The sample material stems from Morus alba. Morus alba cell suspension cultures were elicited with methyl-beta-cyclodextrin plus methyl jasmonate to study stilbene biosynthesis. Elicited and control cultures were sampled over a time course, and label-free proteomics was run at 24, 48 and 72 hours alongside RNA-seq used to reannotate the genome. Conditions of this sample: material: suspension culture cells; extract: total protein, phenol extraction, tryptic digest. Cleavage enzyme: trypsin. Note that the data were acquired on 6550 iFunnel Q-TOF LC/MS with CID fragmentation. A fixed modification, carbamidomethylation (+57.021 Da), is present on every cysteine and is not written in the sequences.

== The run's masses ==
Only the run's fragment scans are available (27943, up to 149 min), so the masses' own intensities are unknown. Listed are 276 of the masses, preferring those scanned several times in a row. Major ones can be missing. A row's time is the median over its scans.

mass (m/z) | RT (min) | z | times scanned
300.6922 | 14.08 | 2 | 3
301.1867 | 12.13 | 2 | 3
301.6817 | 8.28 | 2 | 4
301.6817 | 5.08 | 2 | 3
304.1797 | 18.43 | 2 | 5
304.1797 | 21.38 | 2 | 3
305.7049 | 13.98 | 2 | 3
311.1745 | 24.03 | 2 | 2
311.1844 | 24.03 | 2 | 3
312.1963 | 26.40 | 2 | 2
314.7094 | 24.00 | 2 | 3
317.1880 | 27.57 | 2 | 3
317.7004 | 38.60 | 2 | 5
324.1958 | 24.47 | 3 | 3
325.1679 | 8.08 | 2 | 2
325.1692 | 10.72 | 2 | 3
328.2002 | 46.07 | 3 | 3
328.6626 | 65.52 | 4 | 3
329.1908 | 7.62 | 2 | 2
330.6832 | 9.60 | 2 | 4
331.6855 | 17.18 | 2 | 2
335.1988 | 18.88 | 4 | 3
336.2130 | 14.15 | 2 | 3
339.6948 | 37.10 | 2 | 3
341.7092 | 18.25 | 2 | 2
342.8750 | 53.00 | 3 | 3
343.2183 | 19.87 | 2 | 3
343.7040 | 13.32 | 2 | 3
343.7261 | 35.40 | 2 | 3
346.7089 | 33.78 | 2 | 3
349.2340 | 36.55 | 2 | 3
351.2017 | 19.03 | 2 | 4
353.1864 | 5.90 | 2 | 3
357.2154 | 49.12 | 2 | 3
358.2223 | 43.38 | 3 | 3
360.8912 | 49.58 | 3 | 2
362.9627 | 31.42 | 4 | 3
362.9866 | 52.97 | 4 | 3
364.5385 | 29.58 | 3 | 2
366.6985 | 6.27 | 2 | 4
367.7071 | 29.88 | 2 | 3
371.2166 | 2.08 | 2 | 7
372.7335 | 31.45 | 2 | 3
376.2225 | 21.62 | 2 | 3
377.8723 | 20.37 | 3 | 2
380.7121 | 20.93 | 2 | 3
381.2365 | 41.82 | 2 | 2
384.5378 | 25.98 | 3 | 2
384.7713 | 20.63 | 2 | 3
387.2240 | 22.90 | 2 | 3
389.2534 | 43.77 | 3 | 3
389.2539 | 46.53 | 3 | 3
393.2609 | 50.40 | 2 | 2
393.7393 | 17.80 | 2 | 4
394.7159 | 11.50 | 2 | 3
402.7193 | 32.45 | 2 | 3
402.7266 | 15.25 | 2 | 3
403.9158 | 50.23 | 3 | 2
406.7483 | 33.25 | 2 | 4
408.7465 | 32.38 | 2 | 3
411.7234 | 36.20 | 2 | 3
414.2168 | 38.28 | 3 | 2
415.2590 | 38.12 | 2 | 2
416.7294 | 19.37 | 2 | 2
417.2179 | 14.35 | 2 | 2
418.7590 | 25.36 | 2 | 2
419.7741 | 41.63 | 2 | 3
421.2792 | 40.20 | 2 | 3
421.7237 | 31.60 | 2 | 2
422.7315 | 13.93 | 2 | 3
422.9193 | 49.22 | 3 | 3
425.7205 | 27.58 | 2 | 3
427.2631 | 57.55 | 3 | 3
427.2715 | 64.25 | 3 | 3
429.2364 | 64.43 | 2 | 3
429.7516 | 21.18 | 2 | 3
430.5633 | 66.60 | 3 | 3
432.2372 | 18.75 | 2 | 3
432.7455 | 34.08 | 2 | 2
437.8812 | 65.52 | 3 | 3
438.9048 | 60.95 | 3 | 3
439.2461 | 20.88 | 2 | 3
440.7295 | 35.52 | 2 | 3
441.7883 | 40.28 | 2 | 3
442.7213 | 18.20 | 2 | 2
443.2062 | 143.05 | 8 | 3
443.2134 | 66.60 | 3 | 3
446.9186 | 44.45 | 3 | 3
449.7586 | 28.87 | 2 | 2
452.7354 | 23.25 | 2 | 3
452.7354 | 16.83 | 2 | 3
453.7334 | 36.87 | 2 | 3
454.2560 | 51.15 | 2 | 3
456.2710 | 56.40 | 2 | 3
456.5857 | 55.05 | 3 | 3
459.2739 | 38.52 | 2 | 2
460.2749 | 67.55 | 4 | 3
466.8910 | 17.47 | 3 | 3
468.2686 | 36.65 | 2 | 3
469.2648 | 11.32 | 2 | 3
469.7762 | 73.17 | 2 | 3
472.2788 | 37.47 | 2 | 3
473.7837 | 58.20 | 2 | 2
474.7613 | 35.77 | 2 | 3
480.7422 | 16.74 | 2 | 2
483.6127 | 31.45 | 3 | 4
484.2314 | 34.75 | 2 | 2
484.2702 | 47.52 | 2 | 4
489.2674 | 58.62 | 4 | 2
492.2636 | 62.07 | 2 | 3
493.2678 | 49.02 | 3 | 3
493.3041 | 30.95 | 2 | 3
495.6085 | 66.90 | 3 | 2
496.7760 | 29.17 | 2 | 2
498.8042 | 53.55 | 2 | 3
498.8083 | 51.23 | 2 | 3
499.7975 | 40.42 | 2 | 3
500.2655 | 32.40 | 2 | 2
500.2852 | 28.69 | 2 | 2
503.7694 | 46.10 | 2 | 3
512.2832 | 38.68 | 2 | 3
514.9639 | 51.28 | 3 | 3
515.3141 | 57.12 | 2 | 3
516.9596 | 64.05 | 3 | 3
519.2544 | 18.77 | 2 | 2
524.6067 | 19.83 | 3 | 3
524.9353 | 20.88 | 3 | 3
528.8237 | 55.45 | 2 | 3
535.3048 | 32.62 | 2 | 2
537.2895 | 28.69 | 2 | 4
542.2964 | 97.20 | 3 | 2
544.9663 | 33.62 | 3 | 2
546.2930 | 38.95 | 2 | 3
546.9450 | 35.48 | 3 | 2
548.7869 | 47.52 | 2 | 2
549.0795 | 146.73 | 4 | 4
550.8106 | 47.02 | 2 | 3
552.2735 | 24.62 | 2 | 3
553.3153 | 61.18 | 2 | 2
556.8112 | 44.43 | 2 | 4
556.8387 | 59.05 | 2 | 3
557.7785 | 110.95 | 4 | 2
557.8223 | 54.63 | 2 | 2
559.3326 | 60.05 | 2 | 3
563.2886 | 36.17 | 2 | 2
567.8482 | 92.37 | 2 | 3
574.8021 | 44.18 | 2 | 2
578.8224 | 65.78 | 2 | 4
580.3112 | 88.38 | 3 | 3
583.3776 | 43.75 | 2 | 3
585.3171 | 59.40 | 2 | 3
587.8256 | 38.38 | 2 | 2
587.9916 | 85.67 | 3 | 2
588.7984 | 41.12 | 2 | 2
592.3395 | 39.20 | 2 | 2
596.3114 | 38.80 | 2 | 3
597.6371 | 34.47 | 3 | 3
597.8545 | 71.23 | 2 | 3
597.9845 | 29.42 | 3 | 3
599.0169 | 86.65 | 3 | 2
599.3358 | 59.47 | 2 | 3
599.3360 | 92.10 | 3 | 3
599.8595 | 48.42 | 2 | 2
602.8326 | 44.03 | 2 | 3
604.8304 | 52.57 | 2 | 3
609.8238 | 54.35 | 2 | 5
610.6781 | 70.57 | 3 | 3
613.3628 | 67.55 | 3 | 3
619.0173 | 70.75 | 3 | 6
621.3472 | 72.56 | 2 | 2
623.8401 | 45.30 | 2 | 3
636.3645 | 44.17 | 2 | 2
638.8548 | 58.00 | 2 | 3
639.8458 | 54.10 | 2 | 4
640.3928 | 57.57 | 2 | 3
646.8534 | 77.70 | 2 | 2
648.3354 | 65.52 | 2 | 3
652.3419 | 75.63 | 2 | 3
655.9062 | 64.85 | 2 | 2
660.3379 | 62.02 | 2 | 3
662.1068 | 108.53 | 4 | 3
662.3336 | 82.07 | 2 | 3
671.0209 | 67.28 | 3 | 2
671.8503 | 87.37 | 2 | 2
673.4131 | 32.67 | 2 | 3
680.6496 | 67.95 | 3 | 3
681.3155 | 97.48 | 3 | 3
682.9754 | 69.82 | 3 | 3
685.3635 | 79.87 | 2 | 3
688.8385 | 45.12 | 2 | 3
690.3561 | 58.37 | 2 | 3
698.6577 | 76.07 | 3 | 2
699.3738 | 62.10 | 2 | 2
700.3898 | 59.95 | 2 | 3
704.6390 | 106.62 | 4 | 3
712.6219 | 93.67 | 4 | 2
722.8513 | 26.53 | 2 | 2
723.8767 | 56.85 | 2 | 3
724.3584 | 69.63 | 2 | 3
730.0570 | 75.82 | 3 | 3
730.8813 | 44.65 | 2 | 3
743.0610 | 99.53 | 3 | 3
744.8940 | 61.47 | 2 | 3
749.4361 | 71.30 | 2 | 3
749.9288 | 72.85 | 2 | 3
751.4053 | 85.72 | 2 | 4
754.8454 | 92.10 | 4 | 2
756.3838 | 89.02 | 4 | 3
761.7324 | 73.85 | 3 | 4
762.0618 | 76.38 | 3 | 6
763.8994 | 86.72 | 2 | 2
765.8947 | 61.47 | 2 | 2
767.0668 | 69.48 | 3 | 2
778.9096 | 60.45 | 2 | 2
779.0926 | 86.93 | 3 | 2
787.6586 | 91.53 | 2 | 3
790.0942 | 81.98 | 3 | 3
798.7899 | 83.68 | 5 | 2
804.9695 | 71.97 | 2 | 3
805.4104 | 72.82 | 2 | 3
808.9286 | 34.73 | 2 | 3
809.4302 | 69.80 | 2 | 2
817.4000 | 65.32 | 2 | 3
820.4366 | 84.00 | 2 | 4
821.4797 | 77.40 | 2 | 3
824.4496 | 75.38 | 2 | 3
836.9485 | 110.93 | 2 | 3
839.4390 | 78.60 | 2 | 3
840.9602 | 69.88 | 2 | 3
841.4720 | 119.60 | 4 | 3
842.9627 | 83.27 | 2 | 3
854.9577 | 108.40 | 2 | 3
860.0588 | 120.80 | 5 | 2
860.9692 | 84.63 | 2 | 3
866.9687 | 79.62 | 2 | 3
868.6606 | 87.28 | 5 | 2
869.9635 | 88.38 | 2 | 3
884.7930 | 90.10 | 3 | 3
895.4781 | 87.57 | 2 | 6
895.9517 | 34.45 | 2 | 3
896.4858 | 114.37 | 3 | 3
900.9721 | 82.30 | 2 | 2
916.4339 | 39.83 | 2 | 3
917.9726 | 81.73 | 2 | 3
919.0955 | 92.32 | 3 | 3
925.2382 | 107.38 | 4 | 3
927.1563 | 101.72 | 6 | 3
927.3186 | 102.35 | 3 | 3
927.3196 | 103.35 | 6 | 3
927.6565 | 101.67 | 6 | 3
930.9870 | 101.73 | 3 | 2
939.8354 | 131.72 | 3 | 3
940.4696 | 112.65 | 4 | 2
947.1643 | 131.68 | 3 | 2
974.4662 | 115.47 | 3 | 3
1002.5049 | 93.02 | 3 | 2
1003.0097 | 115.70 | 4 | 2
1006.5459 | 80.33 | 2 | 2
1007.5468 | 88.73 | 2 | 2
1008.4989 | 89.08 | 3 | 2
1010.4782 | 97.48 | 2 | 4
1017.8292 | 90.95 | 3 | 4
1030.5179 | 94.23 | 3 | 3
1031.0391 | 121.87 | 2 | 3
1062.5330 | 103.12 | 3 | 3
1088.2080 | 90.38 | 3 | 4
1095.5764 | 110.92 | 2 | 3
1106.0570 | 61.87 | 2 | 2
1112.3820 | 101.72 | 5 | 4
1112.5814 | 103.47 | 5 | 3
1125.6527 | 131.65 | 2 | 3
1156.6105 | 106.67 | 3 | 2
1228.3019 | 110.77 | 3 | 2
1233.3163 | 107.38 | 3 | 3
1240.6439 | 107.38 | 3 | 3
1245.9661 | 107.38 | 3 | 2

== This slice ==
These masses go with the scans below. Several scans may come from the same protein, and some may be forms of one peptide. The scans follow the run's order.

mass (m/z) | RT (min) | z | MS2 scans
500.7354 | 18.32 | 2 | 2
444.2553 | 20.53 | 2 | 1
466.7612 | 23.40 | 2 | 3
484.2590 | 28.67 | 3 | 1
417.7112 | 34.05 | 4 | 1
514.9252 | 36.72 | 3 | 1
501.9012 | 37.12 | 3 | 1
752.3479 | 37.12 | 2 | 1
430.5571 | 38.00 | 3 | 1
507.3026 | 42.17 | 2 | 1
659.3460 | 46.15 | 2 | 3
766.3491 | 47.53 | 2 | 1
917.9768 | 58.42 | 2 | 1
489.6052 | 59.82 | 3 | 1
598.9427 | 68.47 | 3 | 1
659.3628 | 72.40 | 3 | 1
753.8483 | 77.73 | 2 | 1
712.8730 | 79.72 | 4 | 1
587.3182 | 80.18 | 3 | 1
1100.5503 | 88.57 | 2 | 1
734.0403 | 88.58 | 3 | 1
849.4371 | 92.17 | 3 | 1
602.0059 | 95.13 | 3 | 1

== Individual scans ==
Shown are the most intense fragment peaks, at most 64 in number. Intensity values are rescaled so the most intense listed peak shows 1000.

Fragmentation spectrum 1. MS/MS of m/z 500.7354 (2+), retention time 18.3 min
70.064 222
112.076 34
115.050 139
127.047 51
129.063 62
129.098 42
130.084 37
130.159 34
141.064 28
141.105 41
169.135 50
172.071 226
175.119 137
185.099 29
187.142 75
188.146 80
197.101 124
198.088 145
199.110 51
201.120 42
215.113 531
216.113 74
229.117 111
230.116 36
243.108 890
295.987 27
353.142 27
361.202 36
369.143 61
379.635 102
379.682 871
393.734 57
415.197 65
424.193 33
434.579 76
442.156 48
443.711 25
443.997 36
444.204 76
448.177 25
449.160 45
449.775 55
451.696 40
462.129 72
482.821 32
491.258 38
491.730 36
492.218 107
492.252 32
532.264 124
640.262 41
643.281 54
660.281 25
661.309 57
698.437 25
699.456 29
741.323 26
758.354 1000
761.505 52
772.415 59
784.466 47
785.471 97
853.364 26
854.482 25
What it could be:
- GGGAPEGNWR 0.99
From: Glycine-rich RNA-binding protein 7 (L484_018550, W9QGZ6, Morus notabilis)
Peak assignments: 175.119: y1; 361.202: y2; 532.264: y4; 661.309: y5; 758.354: y6; 379.682: y6²⁺; 415.197: y7²⁺; 443.711: y8²⁺; 115.050: b2; 172.071: b3; 243.108: b4; 640.262: b8; 741.323: y6-NH3; 215.113: a4; 491.730: precursor-H2O²⁺; 492.218: precursor-NH3²⁺; 70.064: imm. P

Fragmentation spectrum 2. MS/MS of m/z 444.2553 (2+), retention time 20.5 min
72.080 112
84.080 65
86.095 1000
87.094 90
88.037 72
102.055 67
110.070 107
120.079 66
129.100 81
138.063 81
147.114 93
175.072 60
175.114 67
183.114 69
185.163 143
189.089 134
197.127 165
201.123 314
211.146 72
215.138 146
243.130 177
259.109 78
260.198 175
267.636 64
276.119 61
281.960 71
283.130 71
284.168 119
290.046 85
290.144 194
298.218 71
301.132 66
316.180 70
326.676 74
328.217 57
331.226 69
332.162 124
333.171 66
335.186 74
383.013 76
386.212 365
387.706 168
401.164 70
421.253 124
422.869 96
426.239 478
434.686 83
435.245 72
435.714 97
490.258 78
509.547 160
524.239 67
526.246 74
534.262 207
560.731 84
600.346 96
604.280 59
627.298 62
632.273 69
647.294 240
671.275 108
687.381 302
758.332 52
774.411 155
What it could be:
- ISSTLPNR 0.85
From: DUF7725 domain-containing protein (L484_002581, W9QXQ0, Morus notabilis)
Peak assignments: 386.212: y3; 600.346: y5; 687.381: y6; 774.411: y7; 387.706: y7²⁺; 201.123: b2; 335.186: y6-H2O²⁺; 183.114: b2-H2O; 435.245: precursor-H2O²⁺; 276.119: int(SST); 86.095: imm. L/I

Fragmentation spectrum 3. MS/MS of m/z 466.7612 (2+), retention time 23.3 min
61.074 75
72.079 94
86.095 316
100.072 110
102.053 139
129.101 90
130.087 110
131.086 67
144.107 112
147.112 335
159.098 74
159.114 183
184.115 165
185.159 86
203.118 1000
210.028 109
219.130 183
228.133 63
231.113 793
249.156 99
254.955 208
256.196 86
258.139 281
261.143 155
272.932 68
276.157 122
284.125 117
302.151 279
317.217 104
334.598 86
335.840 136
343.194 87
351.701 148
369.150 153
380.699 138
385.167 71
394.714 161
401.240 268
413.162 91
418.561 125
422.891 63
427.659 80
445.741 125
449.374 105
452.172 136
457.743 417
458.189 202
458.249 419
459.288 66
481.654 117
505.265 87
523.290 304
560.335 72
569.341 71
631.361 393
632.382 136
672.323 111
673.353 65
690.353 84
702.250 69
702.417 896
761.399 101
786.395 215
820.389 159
What it could be:
- MVAATAAVAK 0.90
From: DUF7725 domain-containing protein (L484_002581, W9QXQ0, Morus notabilis)
Peak assignments: 147.112: y1; 317.217: y3; 459.288: y5; 560.335: y6; 631.361: y7; 702.417: y8; 401.240: y9²⁺; 231.113: b2; 302.151: b3; 129.101: y1-H2O; 130.087: y1-NH3; 343.194: y8-NH3²⁺; 203.118: a2; 458.249: precursor-NH3²⁺; 72.079: imm. V

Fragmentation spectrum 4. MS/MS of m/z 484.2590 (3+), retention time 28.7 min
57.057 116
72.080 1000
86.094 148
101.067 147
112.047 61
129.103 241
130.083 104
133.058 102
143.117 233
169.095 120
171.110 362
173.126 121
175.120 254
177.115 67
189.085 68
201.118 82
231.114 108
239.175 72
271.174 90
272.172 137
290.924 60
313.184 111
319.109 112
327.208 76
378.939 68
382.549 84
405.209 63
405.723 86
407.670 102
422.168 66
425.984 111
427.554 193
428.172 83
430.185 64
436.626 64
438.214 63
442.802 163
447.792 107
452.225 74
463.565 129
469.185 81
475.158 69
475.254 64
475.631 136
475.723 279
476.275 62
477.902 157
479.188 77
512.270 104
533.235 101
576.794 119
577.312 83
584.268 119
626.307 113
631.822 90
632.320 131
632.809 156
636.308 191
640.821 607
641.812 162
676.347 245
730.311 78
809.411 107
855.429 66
What it could be:
- VAQETILYKDDR 0.99
From: DUF7725 domain-containing protein (L484_002581, W9QXQ0, Morus notabilis)
Peak assignments: 175.120: y1; 809.411: y6; 405.209: y6²⁺; 512.270: y8²⁺; 576.794: y9²⁺; 640.821: y10²⁺; 427.554: y10³⁺; 676.347: y11²⁺; 171.110: b2; 631.822: y10-H2O²⁺; 632.320: y10-NH3²⁺; 143.117: a2; 271.174: a3; 72.080: imm. V; 86.094: imm. L/I

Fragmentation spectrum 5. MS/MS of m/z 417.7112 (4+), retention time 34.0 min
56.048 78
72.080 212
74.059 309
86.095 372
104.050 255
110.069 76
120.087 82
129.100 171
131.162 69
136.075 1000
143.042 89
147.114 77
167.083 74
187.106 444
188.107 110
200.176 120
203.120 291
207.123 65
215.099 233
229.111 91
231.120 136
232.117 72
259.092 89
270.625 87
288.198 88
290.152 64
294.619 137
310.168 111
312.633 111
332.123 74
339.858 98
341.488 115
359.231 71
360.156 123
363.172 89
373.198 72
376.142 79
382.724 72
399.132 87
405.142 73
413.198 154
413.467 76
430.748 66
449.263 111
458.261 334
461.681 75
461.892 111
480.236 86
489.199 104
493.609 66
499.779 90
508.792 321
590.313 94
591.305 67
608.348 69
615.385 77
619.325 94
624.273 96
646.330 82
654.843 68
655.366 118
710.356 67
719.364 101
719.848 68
What it could be: not identified

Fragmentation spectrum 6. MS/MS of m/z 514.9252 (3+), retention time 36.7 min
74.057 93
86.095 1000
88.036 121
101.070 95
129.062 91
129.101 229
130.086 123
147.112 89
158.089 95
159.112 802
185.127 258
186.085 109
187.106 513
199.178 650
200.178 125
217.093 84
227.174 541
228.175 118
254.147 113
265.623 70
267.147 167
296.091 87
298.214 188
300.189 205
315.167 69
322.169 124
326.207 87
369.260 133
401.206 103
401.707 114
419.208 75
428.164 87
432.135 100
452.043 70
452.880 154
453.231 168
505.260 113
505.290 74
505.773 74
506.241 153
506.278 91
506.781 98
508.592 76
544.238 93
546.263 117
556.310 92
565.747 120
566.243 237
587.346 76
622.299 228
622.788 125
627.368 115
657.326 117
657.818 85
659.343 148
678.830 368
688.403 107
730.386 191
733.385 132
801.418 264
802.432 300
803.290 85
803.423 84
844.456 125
What it could be:
- SVLIGK[Carbamyl]VDCDEHK 0.40
From: protein disulfide-isomerase (L484_001906, W9R6P5, Morus notabilis), if the peptide is right
Peak assignments: 147.112: y1; 803.290: y6; 565.747: y9²⁺; 678.830: y11²⁺; 187.106: b2; 300.189: b3; 129.101: y1-H2O; 130.086: y1-NH3; 267.147: y2-NH3; 159.112: a2; 86.095: imm. L/I

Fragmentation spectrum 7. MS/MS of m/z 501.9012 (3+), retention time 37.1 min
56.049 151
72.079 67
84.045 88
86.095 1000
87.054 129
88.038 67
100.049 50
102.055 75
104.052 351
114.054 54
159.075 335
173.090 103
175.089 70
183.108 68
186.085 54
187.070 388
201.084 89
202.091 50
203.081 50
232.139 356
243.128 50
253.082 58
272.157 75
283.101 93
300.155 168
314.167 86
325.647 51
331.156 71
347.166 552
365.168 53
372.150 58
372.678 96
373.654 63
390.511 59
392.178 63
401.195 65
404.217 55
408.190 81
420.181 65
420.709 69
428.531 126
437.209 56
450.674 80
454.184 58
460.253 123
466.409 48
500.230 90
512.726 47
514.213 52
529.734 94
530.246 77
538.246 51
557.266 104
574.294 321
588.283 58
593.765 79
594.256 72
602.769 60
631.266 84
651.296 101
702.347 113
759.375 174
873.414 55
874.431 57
What it could be:
- DAIEAMNGQNLDGR 0.99
From: Glycine-rich RNA-binding protein 7 (L484_018550, W9QGZ6, Morus notabilis)
Peak assignments: 232.139: y2; 347.166: y3; 460.253: y4; 574.294: y5; 702.347: y6; 759.375: y7; 873.414: y8; 437.209: y8²⁺; 538.246: y10²⁺; 602.769: y11²⁺; 187.070: b2; 300.155: b3; 500.230: b5; 631.266: b6; 557.266: y5-NH3; 529.734: y10-NH3²⁺; 593.765: y11-H2O²⁺; 594.256: y11-NH3²⁺; 88.038: a1; 159.075: a2; 272.157: a3; 173.090: int(EA-CO); 186.085: int(GQ); 201.084: int(EA); 314.167: int(AIE); 84.045: imm. E-H2O; 86.095: imm. L/I; 87.054: imm. N; 102.055: imm. E; 104.052: imm. M

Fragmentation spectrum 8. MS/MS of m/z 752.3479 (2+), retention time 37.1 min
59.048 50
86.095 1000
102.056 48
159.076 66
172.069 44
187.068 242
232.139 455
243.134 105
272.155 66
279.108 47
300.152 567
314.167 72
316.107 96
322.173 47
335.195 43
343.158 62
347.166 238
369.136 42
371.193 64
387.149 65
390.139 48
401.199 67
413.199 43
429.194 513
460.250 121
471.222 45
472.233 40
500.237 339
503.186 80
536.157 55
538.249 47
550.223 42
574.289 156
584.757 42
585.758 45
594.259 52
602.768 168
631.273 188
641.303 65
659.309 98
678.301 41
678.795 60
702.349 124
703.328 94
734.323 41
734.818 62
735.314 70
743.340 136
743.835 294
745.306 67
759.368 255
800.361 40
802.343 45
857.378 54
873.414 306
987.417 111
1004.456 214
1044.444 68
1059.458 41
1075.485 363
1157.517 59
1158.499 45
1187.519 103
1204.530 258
Same neutral mass as scan 7, at another charge and at about the same time. Shared peaks include that scan's y3, y4, y5, y6, y7, y8, y10²⁺ and y11²⁺.
What it could be:
- DAIEAMNGQNLDGR 0.99
From: Glycine-rich RNA-binding protein 7 (L484_018550, W9QGZ6, Morus notabilis)
Peak assignments: 232.139: y2; 347.166: y3; 460.250: y4; 574.289: y5; 702.349: y6; 759.368: y7; 873.414: y8; 1004.456: y9; 1075.485: y10; 538.249: y10²⁺; 1204.530: y11; 602.768: y11²⁺; 659.309: y12²⁺; 187.068: b2; 300.152: b3; 429.194: b4; 500.237: b5; 631.273: b6; 745.306: b7; 802.343: b8; 1044.444: b10; 1157.517: b11; 987.417: y9-NH3; 1187.519: y11-NH3; 594.259: y11-NH3²⁺; 159.076: a2; 272.155: a3; 401.199: a4; 743.340: precursor-H2O²⁺; 743.835: precursor-NH3²⁺; 243.134: int(IE); 314.167: int(AIE); 343.158: int(NLD); 86.095: imm. L/I; 102.056: imm. E

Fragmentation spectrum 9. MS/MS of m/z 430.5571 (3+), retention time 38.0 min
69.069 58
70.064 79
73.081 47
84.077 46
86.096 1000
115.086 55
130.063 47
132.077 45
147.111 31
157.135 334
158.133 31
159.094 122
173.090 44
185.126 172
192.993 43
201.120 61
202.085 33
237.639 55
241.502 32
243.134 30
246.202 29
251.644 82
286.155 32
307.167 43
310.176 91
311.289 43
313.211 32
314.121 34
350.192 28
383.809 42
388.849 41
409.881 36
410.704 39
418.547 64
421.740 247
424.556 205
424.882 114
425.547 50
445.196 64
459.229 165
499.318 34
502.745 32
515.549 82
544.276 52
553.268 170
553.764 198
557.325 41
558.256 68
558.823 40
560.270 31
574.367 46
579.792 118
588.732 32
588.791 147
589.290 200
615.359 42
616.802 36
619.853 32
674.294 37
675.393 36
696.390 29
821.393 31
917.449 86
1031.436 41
What it could be:
- IATSPIHMEYK 0.99
From: 2-isopropylmalate synthase (L484_024708, W9R4M5, Morus notabilis)
Peak assignments: 147.111: y1; 310.176: y2; 410.704: y6²⁺; 917.449: y7; 459.229: y7²⁺; 502.745: y8²⁺; 553.268: y9²⁺; 588.791: y10²⁺; 185.126: b2; 579.792: y10-H2O²⁺; 157.135: a2; 424.556: precursor-H2O³⁺; 424.882: precursor-NH3³⁺; 173.090: int(AT); 70.064: imm. P; 86.096: imm. L/I; 589.290: y10²⁺+i

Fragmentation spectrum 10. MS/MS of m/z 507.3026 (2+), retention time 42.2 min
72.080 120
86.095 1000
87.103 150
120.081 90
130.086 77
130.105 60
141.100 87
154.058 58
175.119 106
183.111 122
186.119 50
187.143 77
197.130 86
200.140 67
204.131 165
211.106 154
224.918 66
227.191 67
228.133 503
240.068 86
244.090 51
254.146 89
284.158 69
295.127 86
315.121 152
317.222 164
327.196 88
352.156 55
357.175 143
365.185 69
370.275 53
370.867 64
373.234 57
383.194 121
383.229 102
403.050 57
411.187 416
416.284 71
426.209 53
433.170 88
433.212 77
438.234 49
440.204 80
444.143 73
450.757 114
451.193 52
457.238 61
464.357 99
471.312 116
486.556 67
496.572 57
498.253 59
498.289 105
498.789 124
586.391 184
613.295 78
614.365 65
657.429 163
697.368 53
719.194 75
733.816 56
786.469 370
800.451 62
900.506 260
What it could be:
- INEAGIVLGK 0.99
From: 2-isopropylmalate synthase (L484_024708, W9R4M5, Morus notabilis)
Peak assignments: 204.131: y2; 317.222: y3; 416.284: y4; 586.391: y6; 657.429: y7; 786.469: y8; 900.506: y9; 450.757: y9²⁺; 228.133: b2; 357.175: b3; 130.086: y1-NH3; 211.106: b2-NH3; 411.187: b4-NH3; 200.140: a2; 498.289: precursor-H2O²⁺; 498.789: precursor-NH3²⁺; 244.090: int(NE); 72.080: imm. V; 86.095: imm. L/I

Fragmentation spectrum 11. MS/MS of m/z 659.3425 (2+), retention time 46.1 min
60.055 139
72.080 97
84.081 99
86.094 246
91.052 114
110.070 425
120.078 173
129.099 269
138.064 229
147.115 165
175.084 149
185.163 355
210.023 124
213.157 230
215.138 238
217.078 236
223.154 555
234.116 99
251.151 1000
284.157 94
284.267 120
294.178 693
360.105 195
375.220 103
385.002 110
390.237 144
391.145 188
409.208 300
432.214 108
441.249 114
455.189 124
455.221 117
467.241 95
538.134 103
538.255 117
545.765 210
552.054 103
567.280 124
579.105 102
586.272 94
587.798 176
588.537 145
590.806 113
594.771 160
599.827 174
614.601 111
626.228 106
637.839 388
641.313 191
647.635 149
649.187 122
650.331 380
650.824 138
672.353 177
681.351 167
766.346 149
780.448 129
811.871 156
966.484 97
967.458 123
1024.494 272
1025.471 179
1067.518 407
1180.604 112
What it could be:
- HLTSLEVEDFK 0.99
From: Protein SET (L484_015928, W9RA90, Morus notabilis)
Peak assignments: 147.115: y1; 294.178: y2; 409.208: y3; 538.255: y4; 766.346: y6; 966.484: y8; 1067.518: y9; 1180.604: y10; 590.806: y10²⁺; 251.151: b2; 681.351: b6; 1024.494: b9; 223.154: a2; 650.331: precursor-H2O²⁺; 650.824: precursor-NH3²⁺; 215.138: int(LT); 72.080: imm. V; 84.081: imm. K-NH3; 86.094: imm. L/I; 110.070: imm. H; 120.078: imm. F

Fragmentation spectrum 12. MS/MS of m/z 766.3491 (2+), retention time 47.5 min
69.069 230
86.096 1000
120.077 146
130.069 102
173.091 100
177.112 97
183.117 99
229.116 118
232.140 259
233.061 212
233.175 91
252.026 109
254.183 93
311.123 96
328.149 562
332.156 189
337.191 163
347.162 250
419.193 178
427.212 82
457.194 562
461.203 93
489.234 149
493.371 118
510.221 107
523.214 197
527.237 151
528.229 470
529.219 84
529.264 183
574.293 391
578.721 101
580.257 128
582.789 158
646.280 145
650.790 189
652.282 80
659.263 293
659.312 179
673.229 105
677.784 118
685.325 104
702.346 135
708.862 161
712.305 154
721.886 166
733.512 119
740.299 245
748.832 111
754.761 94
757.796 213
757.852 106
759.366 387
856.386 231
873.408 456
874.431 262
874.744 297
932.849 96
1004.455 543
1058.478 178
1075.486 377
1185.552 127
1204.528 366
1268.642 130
Against scan 7, the neutral mass is about 28.00 Da heavier. The peaks in common include that scan's y2, y3, y5, y6, y7 and y8. Shifted by that mass: that scan's b3 to 328.149, b5 to 528.229, b6 to 659.263.
What it could be:
- [Formyl]-DAIEAMNGQNLDGR 0.90
From: Glycine-rich RNA-binding protein 7 (L484_018550, W9QGZ6, Morus notabilis)
Peak assignments: 232.140: y2; 347.162: y3; 574.293: y5; 702.346: y6; 759.366: y7; 873.408: y8; 1004.455: y9; 1075.486: y10; 1204.528: y11; 659.312: y12²⁺; 328.149: b3; 457.194: b4; 528.229: b5; 659.263: b6; 685.325: y6-NH3; 856.386: y8-NH3; 1058.478: y10-NH3; 650.790: y12-NH3²⁺; 510.221: b5-H2O; 229.116: int(LD); 86.096: imm. L/I

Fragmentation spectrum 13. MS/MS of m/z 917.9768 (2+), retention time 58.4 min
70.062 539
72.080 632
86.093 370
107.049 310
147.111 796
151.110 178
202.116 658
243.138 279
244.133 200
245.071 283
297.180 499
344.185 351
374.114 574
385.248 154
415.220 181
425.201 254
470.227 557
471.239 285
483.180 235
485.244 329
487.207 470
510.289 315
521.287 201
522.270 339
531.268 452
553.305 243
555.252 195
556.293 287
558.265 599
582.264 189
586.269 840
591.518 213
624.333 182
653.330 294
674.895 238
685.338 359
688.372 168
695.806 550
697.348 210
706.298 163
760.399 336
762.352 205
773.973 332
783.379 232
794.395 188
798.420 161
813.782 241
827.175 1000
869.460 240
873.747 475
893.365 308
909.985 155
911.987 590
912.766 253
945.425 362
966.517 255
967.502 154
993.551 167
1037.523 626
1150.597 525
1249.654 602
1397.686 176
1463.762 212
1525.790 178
What it could be:
- LEEDVVIANLDADKYK 0.99
From: protein disulfide-isomerase (L484_001906, W9R6P5, Morus notabilis)
Peak assignments: 147.111: y1; 553.305: y4; 624.333: y5; 1037.523: y9; 1150.597: y10; 1249.654: y11; 1463.762: y13; 243.138: b2; 487.207: b4; 586.269: b5; 685.338: b6; 798.420: b7; 869.460: b8; 1397.686: b13; 1525.790: b14; 344.185: a3; 72.080: imm. V; 86.093: imm. L/I

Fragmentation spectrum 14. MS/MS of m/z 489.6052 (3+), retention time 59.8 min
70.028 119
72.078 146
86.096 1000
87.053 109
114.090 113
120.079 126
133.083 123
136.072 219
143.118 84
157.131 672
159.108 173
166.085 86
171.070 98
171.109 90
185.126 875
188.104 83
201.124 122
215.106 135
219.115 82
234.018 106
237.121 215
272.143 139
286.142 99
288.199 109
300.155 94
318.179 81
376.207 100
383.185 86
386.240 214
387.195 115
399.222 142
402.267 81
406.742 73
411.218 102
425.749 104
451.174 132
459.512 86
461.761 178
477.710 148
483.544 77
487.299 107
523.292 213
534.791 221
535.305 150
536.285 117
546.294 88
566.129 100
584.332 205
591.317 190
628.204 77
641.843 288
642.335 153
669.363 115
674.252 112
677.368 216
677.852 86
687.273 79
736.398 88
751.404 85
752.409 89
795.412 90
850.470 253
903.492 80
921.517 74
What it could be:
- IADVFAVDIHPAAK 0.99
From: serine O-acetyltransferase (L484_027254, W9QJV8, Morus notabilis)
Peak assignments: 386.240: y4; 523.292: y5; 751.404: y7; 376.207: y7²⁺; 850.470: y8; 425.749: y8²⁺; 921.517: y9; 534.791: y10²⁺; 584.332: y11²⁺; 641.843: y12²⁺; 677.368: y13²⁺; 185.126: b2; 300.155: b3; 399.222: b4; 546.294: b5; 201.124: y2-NH3; 903.492: y9-H2O; 157.131: a2; 219.115: int(FA); 286.142: int(ADV); 318.179: int(VFA); 72.078: imm. V; 86.096: imm. L/I; 120.079: imm. F

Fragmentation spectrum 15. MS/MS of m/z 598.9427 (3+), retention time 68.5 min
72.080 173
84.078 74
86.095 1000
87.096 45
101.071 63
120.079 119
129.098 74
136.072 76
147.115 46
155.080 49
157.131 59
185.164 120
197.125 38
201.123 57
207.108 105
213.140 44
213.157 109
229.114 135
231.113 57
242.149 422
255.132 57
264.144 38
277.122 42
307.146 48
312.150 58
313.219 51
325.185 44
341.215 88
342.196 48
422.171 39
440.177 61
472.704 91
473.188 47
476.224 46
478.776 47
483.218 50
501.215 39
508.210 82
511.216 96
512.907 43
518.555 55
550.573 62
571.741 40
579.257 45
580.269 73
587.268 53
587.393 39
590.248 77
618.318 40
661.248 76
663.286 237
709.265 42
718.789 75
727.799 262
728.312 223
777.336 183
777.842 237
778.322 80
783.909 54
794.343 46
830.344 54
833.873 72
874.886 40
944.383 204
What it could be:
- GALVEFYAPWCGHCK 0.99
From: protein disulfide-isomerase (L484_001906, W9R6P5, Morus notabilis)
Peak assignments: 147.115: y1; 307.146: y2; 501.215: y4; 661.248: y5; 944.383: y7; 472.704: y7²⁺; 508.210: y8²⁺; 663.286: y10²⁺; 727.799: y11²⁺; 777.336: y12²⁺; 518.555: y12³⁺; 833.873: y13²⁺; 242.149: b3; 341.215: b4; 718.789: y11-H2O²⁺; 101.071: a2; 185.164: int(LV-CO); 213.157: int(LV); 422.171: int(EFY-H2O); 440.177: int(EFY); 511.216: int(EFYA); 72.080: imm. V; 86.095: imm. L/I; 120.079: imm. F; 777.842: y12²⁺+i

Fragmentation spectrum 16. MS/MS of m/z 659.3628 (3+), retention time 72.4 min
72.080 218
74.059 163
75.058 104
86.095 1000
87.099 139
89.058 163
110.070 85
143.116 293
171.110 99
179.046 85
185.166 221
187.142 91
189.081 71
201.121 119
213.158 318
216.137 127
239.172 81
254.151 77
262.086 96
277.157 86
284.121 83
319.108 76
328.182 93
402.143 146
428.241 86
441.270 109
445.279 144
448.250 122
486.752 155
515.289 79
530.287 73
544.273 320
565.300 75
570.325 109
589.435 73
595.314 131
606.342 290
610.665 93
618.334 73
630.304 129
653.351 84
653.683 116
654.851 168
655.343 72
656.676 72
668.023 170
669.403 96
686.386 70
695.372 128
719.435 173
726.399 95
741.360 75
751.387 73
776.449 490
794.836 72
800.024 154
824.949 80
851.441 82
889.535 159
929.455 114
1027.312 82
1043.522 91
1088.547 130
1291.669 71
What it could be:
- LVDLQVTCGTLGLSTATVK 0.99
From: 2-isopropylmalate synthase (L484_024708, W9R4M5, Morus notabilis)
Peak assignments: 74.059: y1²⁺; 606.342: y6; 719.435: y7; 776.449: y8; 889.535: y9; 445.279: y9²⁺; 654.851: y13²⁺; 824.949: y16²⁺; 213.158: b2; 328.182: b3; 441.270: b4; 201.121: y4-NH3²⁺; 595.314: y12-H2O²⁺; 1291.669: y13-NH3; 695.372: y14-H2O²⁺; 185.166: a2; 653.351: precursor-H2O³⁺; 653.683: precursor-NH3³⁺; 262.086: int(TC); 319.108: int(TCG); 72.080: imm. V; 86.095: imm. L/I; 87.099: imm. L/I+i

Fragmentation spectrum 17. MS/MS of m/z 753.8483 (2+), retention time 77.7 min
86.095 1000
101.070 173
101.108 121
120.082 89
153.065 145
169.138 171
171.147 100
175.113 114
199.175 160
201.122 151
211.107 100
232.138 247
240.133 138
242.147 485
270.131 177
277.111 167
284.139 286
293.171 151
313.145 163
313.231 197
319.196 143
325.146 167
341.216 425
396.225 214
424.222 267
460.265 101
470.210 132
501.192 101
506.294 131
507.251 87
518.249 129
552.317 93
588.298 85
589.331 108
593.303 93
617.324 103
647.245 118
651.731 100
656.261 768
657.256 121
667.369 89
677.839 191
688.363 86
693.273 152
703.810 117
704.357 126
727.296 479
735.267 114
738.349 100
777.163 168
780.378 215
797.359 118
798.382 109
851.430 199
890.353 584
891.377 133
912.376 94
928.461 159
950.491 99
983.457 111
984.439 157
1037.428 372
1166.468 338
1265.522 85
Compared with scan 15, this peptide measures about 288.12 Da lighter. Shared peaks include that scan's b3 and b4. Shifted by that mass: scan 15's y7 to 656.261 (y5 here).
What it could be:
- GALVEFYAPWCGH 0.99
From: protein disulfide-isomerase (L484_001906, W9R6P5, Morus notabilis)
Peak assignments: 656.261: y5; 727.296: y6; 890.353: y7; 1037.428: y8; 1166.468: y9; 1265.522: y10; 242.147: b3; 341.216: b4; 617.324: b6; 780.378: b7; 851.430: b8; 101.070: a2; 589.331: a6; 284.139: int(PW); 501.192: int(PWCG); 86.095: imm. L/I; 120.082: imm. F

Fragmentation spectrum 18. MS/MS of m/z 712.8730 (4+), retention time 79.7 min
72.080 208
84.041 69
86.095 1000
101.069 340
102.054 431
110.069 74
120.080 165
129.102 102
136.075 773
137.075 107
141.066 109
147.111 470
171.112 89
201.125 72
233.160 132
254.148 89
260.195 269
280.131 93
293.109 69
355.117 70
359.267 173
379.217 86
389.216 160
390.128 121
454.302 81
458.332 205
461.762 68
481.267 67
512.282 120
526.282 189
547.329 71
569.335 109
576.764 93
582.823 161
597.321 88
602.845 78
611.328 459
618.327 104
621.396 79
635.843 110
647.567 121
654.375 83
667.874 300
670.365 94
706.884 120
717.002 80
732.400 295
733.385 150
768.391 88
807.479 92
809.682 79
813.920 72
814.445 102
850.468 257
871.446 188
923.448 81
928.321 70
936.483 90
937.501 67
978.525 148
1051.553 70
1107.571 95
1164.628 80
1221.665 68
What it could be:
- KPAHIFLDELGIEYDEQDNYVVIK 0.90
From: Thiamine thiazole synthase, chloroplastic (THI1, W9S2E9, Morus notabilis)
Peak assignments: 147.111: y1; 260.195: y2; 359.267: y3; 458.332: y4; 621.396: y5; 850.468: y7; 978.525: y8; 1107.571: y9; 547.329: b5; 807.479: b7; 461.762: b8²⁺; 1051.553: b9; 526.282: b9²⁺; 1164.628: b10; 582.823: b10²⁺; 1221.665: b11; 611.328: b11²⁺; 667.874: b12²⁺; 732.400: b13²⁺; 813.920: b14²⁺; 871.446: b15²⁺; 129.102: y1-H2O; 171.112: int(LG); 72.080: imm. V; 86.095: imm. L/I; 102.054: imm. E; 110.069: imm. H; 120.080: imm. F; 136.075: imm. Y

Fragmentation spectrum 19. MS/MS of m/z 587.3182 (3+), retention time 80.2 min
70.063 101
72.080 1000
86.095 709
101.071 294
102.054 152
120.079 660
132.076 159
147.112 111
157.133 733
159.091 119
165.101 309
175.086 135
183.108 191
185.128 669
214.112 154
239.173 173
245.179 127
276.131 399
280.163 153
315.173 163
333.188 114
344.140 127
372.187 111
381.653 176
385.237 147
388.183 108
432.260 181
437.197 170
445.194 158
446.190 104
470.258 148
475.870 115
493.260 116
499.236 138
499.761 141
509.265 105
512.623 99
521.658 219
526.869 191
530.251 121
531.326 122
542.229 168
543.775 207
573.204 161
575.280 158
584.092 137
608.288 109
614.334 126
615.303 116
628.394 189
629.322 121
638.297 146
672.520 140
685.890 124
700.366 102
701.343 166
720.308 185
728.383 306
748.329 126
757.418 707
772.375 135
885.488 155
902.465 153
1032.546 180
What it could be:
- ALVTDEVFQPEVVWK 0.75
- ALVSDEIFQPEVVWK 0.15
More than one sequence is compatible with the scan.
From: 2-isopropylmalate synthase (L484_024708, W9R4M5, Morus notabilis), if the peptide is right
Peak assignments for the first candidate: 147.112: y1; 333.188: y2; 432.260: y3; 531.326: y4; 757.418: y6; 885.488: y7; 1032.546: y8; 185.128: b2; 385.237: b4; 629.322: b6; 728.383: b7; 157.133: a2; 276.131: int(FQ); 445.194: int(VTDE); 70.063: imm. P; 72.080: imm. V; 86.095: imm. L/I; 101.071: imm. Q; 102.054: imm. E; 120.079: imm. F; 159.091: imm. W

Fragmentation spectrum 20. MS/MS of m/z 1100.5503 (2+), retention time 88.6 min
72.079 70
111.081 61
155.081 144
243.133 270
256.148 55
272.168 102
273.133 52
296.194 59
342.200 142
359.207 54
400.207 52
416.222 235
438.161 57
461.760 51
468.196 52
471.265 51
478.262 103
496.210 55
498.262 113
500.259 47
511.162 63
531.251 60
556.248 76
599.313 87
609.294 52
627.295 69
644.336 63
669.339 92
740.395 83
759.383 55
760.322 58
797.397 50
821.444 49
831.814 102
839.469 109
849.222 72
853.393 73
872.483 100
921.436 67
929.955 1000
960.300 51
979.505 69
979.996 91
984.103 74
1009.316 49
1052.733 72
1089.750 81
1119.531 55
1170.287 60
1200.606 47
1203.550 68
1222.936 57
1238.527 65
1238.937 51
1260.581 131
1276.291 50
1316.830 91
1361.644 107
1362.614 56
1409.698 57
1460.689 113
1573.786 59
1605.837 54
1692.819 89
What it could be:
- EIVPGMIVTGMEVAEIDGSPR 0.99
From: Thiamine thiazole synthase, chloroplastic (THI1, W9S2E9, Morus notabilis)
Peak assignments: 272.168: y2; 359.207: y3; 416.222: y4; 531.251: y5; 644.336: y6; 1203.550: y11; 1260.581: y12; 1361.644: y13; 1460.689: y14; 1573.786: y15; 929.955: y18²⁺; 979.505: y19²⁺; 243.133: b2; 342.200: b3; 740.395: b7; 839.469: b8; 921.436: y18-NH3²⁺; 478.262: b5-H2O; 821.444: b8-H2O; 1409.698: b14-H2O; 155.081: int(PG); 72.079: imm. V

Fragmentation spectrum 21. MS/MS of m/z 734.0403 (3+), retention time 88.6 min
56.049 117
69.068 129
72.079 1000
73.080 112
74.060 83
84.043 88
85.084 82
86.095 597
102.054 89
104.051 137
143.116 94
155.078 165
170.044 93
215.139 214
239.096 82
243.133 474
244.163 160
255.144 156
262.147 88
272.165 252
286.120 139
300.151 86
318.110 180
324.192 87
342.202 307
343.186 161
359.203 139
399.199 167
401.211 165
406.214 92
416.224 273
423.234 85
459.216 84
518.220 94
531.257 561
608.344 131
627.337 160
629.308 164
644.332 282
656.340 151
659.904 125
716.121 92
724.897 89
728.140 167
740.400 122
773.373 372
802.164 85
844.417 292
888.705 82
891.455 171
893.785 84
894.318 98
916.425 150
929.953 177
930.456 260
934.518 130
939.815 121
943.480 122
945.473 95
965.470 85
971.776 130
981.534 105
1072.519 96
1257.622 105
The same neutral mass as scan 20, at another charge and at about the same time. Recurring here: scan 20's b2, b3, b7, y3, y4, y5, y6 and y18²⁺.
What it could be:
- EIVPGMIVTGMEVAEIDGSPR 0.99
From: Thiamine thiazole synthase, chloroplastic (THI1, W9S2E9, Morus notabilis)
Peak assignments: 359.203: y3; 416.224: y4; 531.257: y5; 644.332: y6; 773.373: y7; 844.417: y8; 943.480: y9; 1072.519: y10; 929.953: y18²⁺; 243.133: b2; 342.202: b3; 740.400: b7; 1257.622: b12; 255.144: y2-NH3; 399.199: y4-NH3; 324.192: b3-H2O; 102.054: a1; 215.139: a2; 286.120: int(PGM); 318.110: int(GME); 72.079: imm. V; 74.060: imm. T; 84.043: imm. E-H2O; 86.095: imm. L/I; 104.051: imm. M; 930.456: y18²⁺+i

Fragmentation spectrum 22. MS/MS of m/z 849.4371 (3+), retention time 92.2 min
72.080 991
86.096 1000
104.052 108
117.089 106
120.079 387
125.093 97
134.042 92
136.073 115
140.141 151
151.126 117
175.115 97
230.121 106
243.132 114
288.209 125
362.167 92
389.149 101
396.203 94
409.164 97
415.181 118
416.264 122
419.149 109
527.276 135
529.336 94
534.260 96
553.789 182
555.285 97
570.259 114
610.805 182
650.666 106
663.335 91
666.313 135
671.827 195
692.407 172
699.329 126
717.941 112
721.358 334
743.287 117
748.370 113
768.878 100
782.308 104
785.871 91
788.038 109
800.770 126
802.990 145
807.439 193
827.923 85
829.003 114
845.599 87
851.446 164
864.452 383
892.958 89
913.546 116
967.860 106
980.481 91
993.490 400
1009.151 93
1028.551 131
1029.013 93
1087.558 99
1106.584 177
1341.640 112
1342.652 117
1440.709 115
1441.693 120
What it could be:
- LDDFVAGHPELFVIEGDYIQLR 0.90
From: DUF7725 domain-containing protein (L484_002581, W9QXQ0, Morus notabilis)
Peak assignments: 416.264: y3; 529.336: y4; 692.407: y5; 807.439: y6; 864.452: y7; 993.490: y8; 1106.584: y9; 553.789: y9²⁺; 1028.551: y18²⁺; 1341.640: b12; 1440.709: b13; 243.132: int(EL); 362.167: int(DFV); 415.181: int(IEGD); 72.080: imm. V; 86.096: imm. L/I; 120.079: imm. F; 136.073: imm. Y; 1342.652: b12+i

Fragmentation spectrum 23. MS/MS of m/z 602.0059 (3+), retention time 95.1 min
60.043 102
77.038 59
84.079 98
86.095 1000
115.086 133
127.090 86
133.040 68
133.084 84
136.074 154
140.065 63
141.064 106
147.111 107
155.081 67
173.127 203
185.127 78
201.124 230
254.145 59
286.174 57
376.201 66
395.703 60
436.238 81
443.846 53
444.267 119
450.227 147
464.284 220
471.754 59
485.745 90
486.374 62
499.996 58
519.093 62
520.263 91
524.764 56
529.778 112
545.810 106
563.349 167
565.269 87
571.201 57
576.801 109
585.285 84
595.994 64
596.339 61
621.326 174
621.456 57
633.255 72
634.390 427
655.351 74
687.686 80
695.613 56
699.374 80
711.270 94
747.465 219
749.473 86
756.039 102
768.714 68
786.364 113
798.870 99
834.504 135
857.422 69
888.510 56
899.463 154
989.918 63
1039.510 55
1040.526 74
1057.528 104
What it could be:
- YTAHLAELASIAVGFIK 0.99
From: Serine aminopeptidase S33 domain-containing protein (L484_027288, W9QUN6, Morus notabilis)
Peak assignments: 147.111: y1; 464.284: y4; 563.349: y5; 634.390: y6; 747.465: y7; 834.504: y8; 786.364: b7; 899.463: b8; 450.227: b8²⁺; 485.745: b9²⁺; 1057.528: b10; 621.326: b12²⁺; 699.374: b14²⁺; 888.510: y9-NH3; 444.267: y9-H2O²⁺; 1039.510: b10-H2O; 520.263: b10-H2O²⁺; 576.801: b11-H2O²⁺; 595.994: precursor-H2O³⁺; 596.339: precursor-NH3³⁺; 173.127: int(SI-CO); 185.127: int(LA); 201.124: int(SI); 60.043: imm. S; 84.079: imm. K-NH3; 86.095: imm. L/I; 136.074: imm. Y

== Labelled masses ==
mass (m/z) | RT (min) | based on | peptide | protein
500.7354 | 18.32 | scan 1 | GGGAPEGNWR | Glycine-rich RNA-binding protein 7 (W9QGZ6)
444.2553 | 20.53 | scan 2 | ISSTLPNR | DUF7725 domain-containing protein (W9QXQ0)
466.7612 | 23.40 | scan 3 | MVAATAAVAK | DUF7725 domain-containing protein (W9QXQ0)
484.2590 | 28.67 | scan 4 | VAQETILYKDDR | DUF7725 domain-containing protein (W9QXQ0)
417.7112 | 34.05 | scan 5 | not assigned | -
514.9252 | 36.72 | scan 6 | SVLIGK[Carbamyl]VDCDEHK (only a guess) | protein disulfide-isomerase (W9R6P5), if the peptide is right
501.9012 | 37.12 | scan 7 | DAIEAMNGQNLDGR | Glycine-rich RNA-binding protein 7 (W9QGZ6)
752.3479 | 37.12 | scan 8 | DAIEAMNGQNLDGR | Glycine-rich RNA-binding protein 7 (W9QGZ6)
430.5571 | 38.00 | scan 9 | IATSPIHMEYK | 2-isopropylmalate synthase (W9R4M5)
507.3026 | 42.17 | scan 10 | INEAGIVLGK | 2-isopropylmalate synthase (W9R4M5)
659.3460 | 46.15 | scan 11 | HLTSLEVEDFK | Protein SET (W9RA90)
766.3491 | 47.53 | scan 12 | [Formyl]-DAIEAMNGQNLDGR | Glycine-rich RNA-binding protein 7 (W9QGZ6)
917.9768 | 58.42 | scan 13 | LEEDVVIANLDADKYK | protein disulfide-isomerase (W9R6P5)
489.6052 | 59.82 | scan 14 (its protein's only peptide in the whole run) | IADVFAVDIHPAAK | serine O-acetyltransferase (W9QJV8) (rests on one peptide)
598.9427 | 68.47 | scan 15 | GALVEFYAPWCGHCK | protein disulfide-isomerase (W9R6P5)
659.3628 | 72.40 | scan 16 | LVDLQVTCGTLGLSTATVK | 2-isopropylmalate synthase (W9R4M5)
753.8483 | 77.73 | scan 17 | GALVEFYAPWCGH | protein disulfide-isomerase (W9R6P5)
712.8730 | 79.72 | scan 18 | KPAHIFLDELGIEYDEQDNYVVIK | THI1
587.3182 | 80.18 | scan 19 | ALVTDEVFQPEVVWK (uncertain) | 2-isopropylmalate synthase (W9R4M5), if the peptide is right
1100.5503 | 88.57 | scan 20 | EIVPGMIVTGMEVAEIDGSPR | THI1
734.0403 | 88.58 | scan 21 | EIVPGMIVTGMEVAEIDGSPR | THI1
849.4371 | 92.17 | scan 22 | LDDFVAGHPELFVIEGDYIQLR | DUF7725 domain-containing protein (W9QXQ0)
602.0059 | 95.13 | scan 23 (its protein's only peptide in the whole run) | YTAHLAELASIAVGFIK | Serine aminopeptidase S33 domain-containing protein (W9QUN6) (rests on one peptide)

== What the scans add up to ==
- Scans 1, 7, 8 and 12: 2 peptides of Glycine-rich RNA-binding protein 7 (L484_018550, W9QGZ6, Morus notabilis). These scans cover residues 79-92 and 173-182 of its 183 residues.
- Scans 2, 3, 4 and 22: 4 peptides of DUF7725 domain-containing protein (L484_002581, W9QXQ0, Morus notabilis). These scans cover residues 213-224, 646-653, 673-694 and 700-709 of its 840 residues.
- Scans 9, 10 and 16: 3 peptides of 2-isopropylmalate synthase (L484_024708, W9R4M5, Morus notabilis). These scans cover residues 198-208, 425-434 and 496-514 of its 637 residues. Scan 19 may belong here too.
- Scans 13, 15 and 17: 3 peptides of protein disulfide-isomerase (L484_001906, W9R6P5, Morus notabilis). These scans cover residues 44-58 and 192-207 of its 360 residues. Scan 6 may belong here too.
- Scans 18, 20 and 21: 2 peptides of Thiamine thiazole synthase, chloroplastic (THI1, W9S2E9, Morus notabilis). These scans cover residues 140-163 and 278-298 of its 353 residues.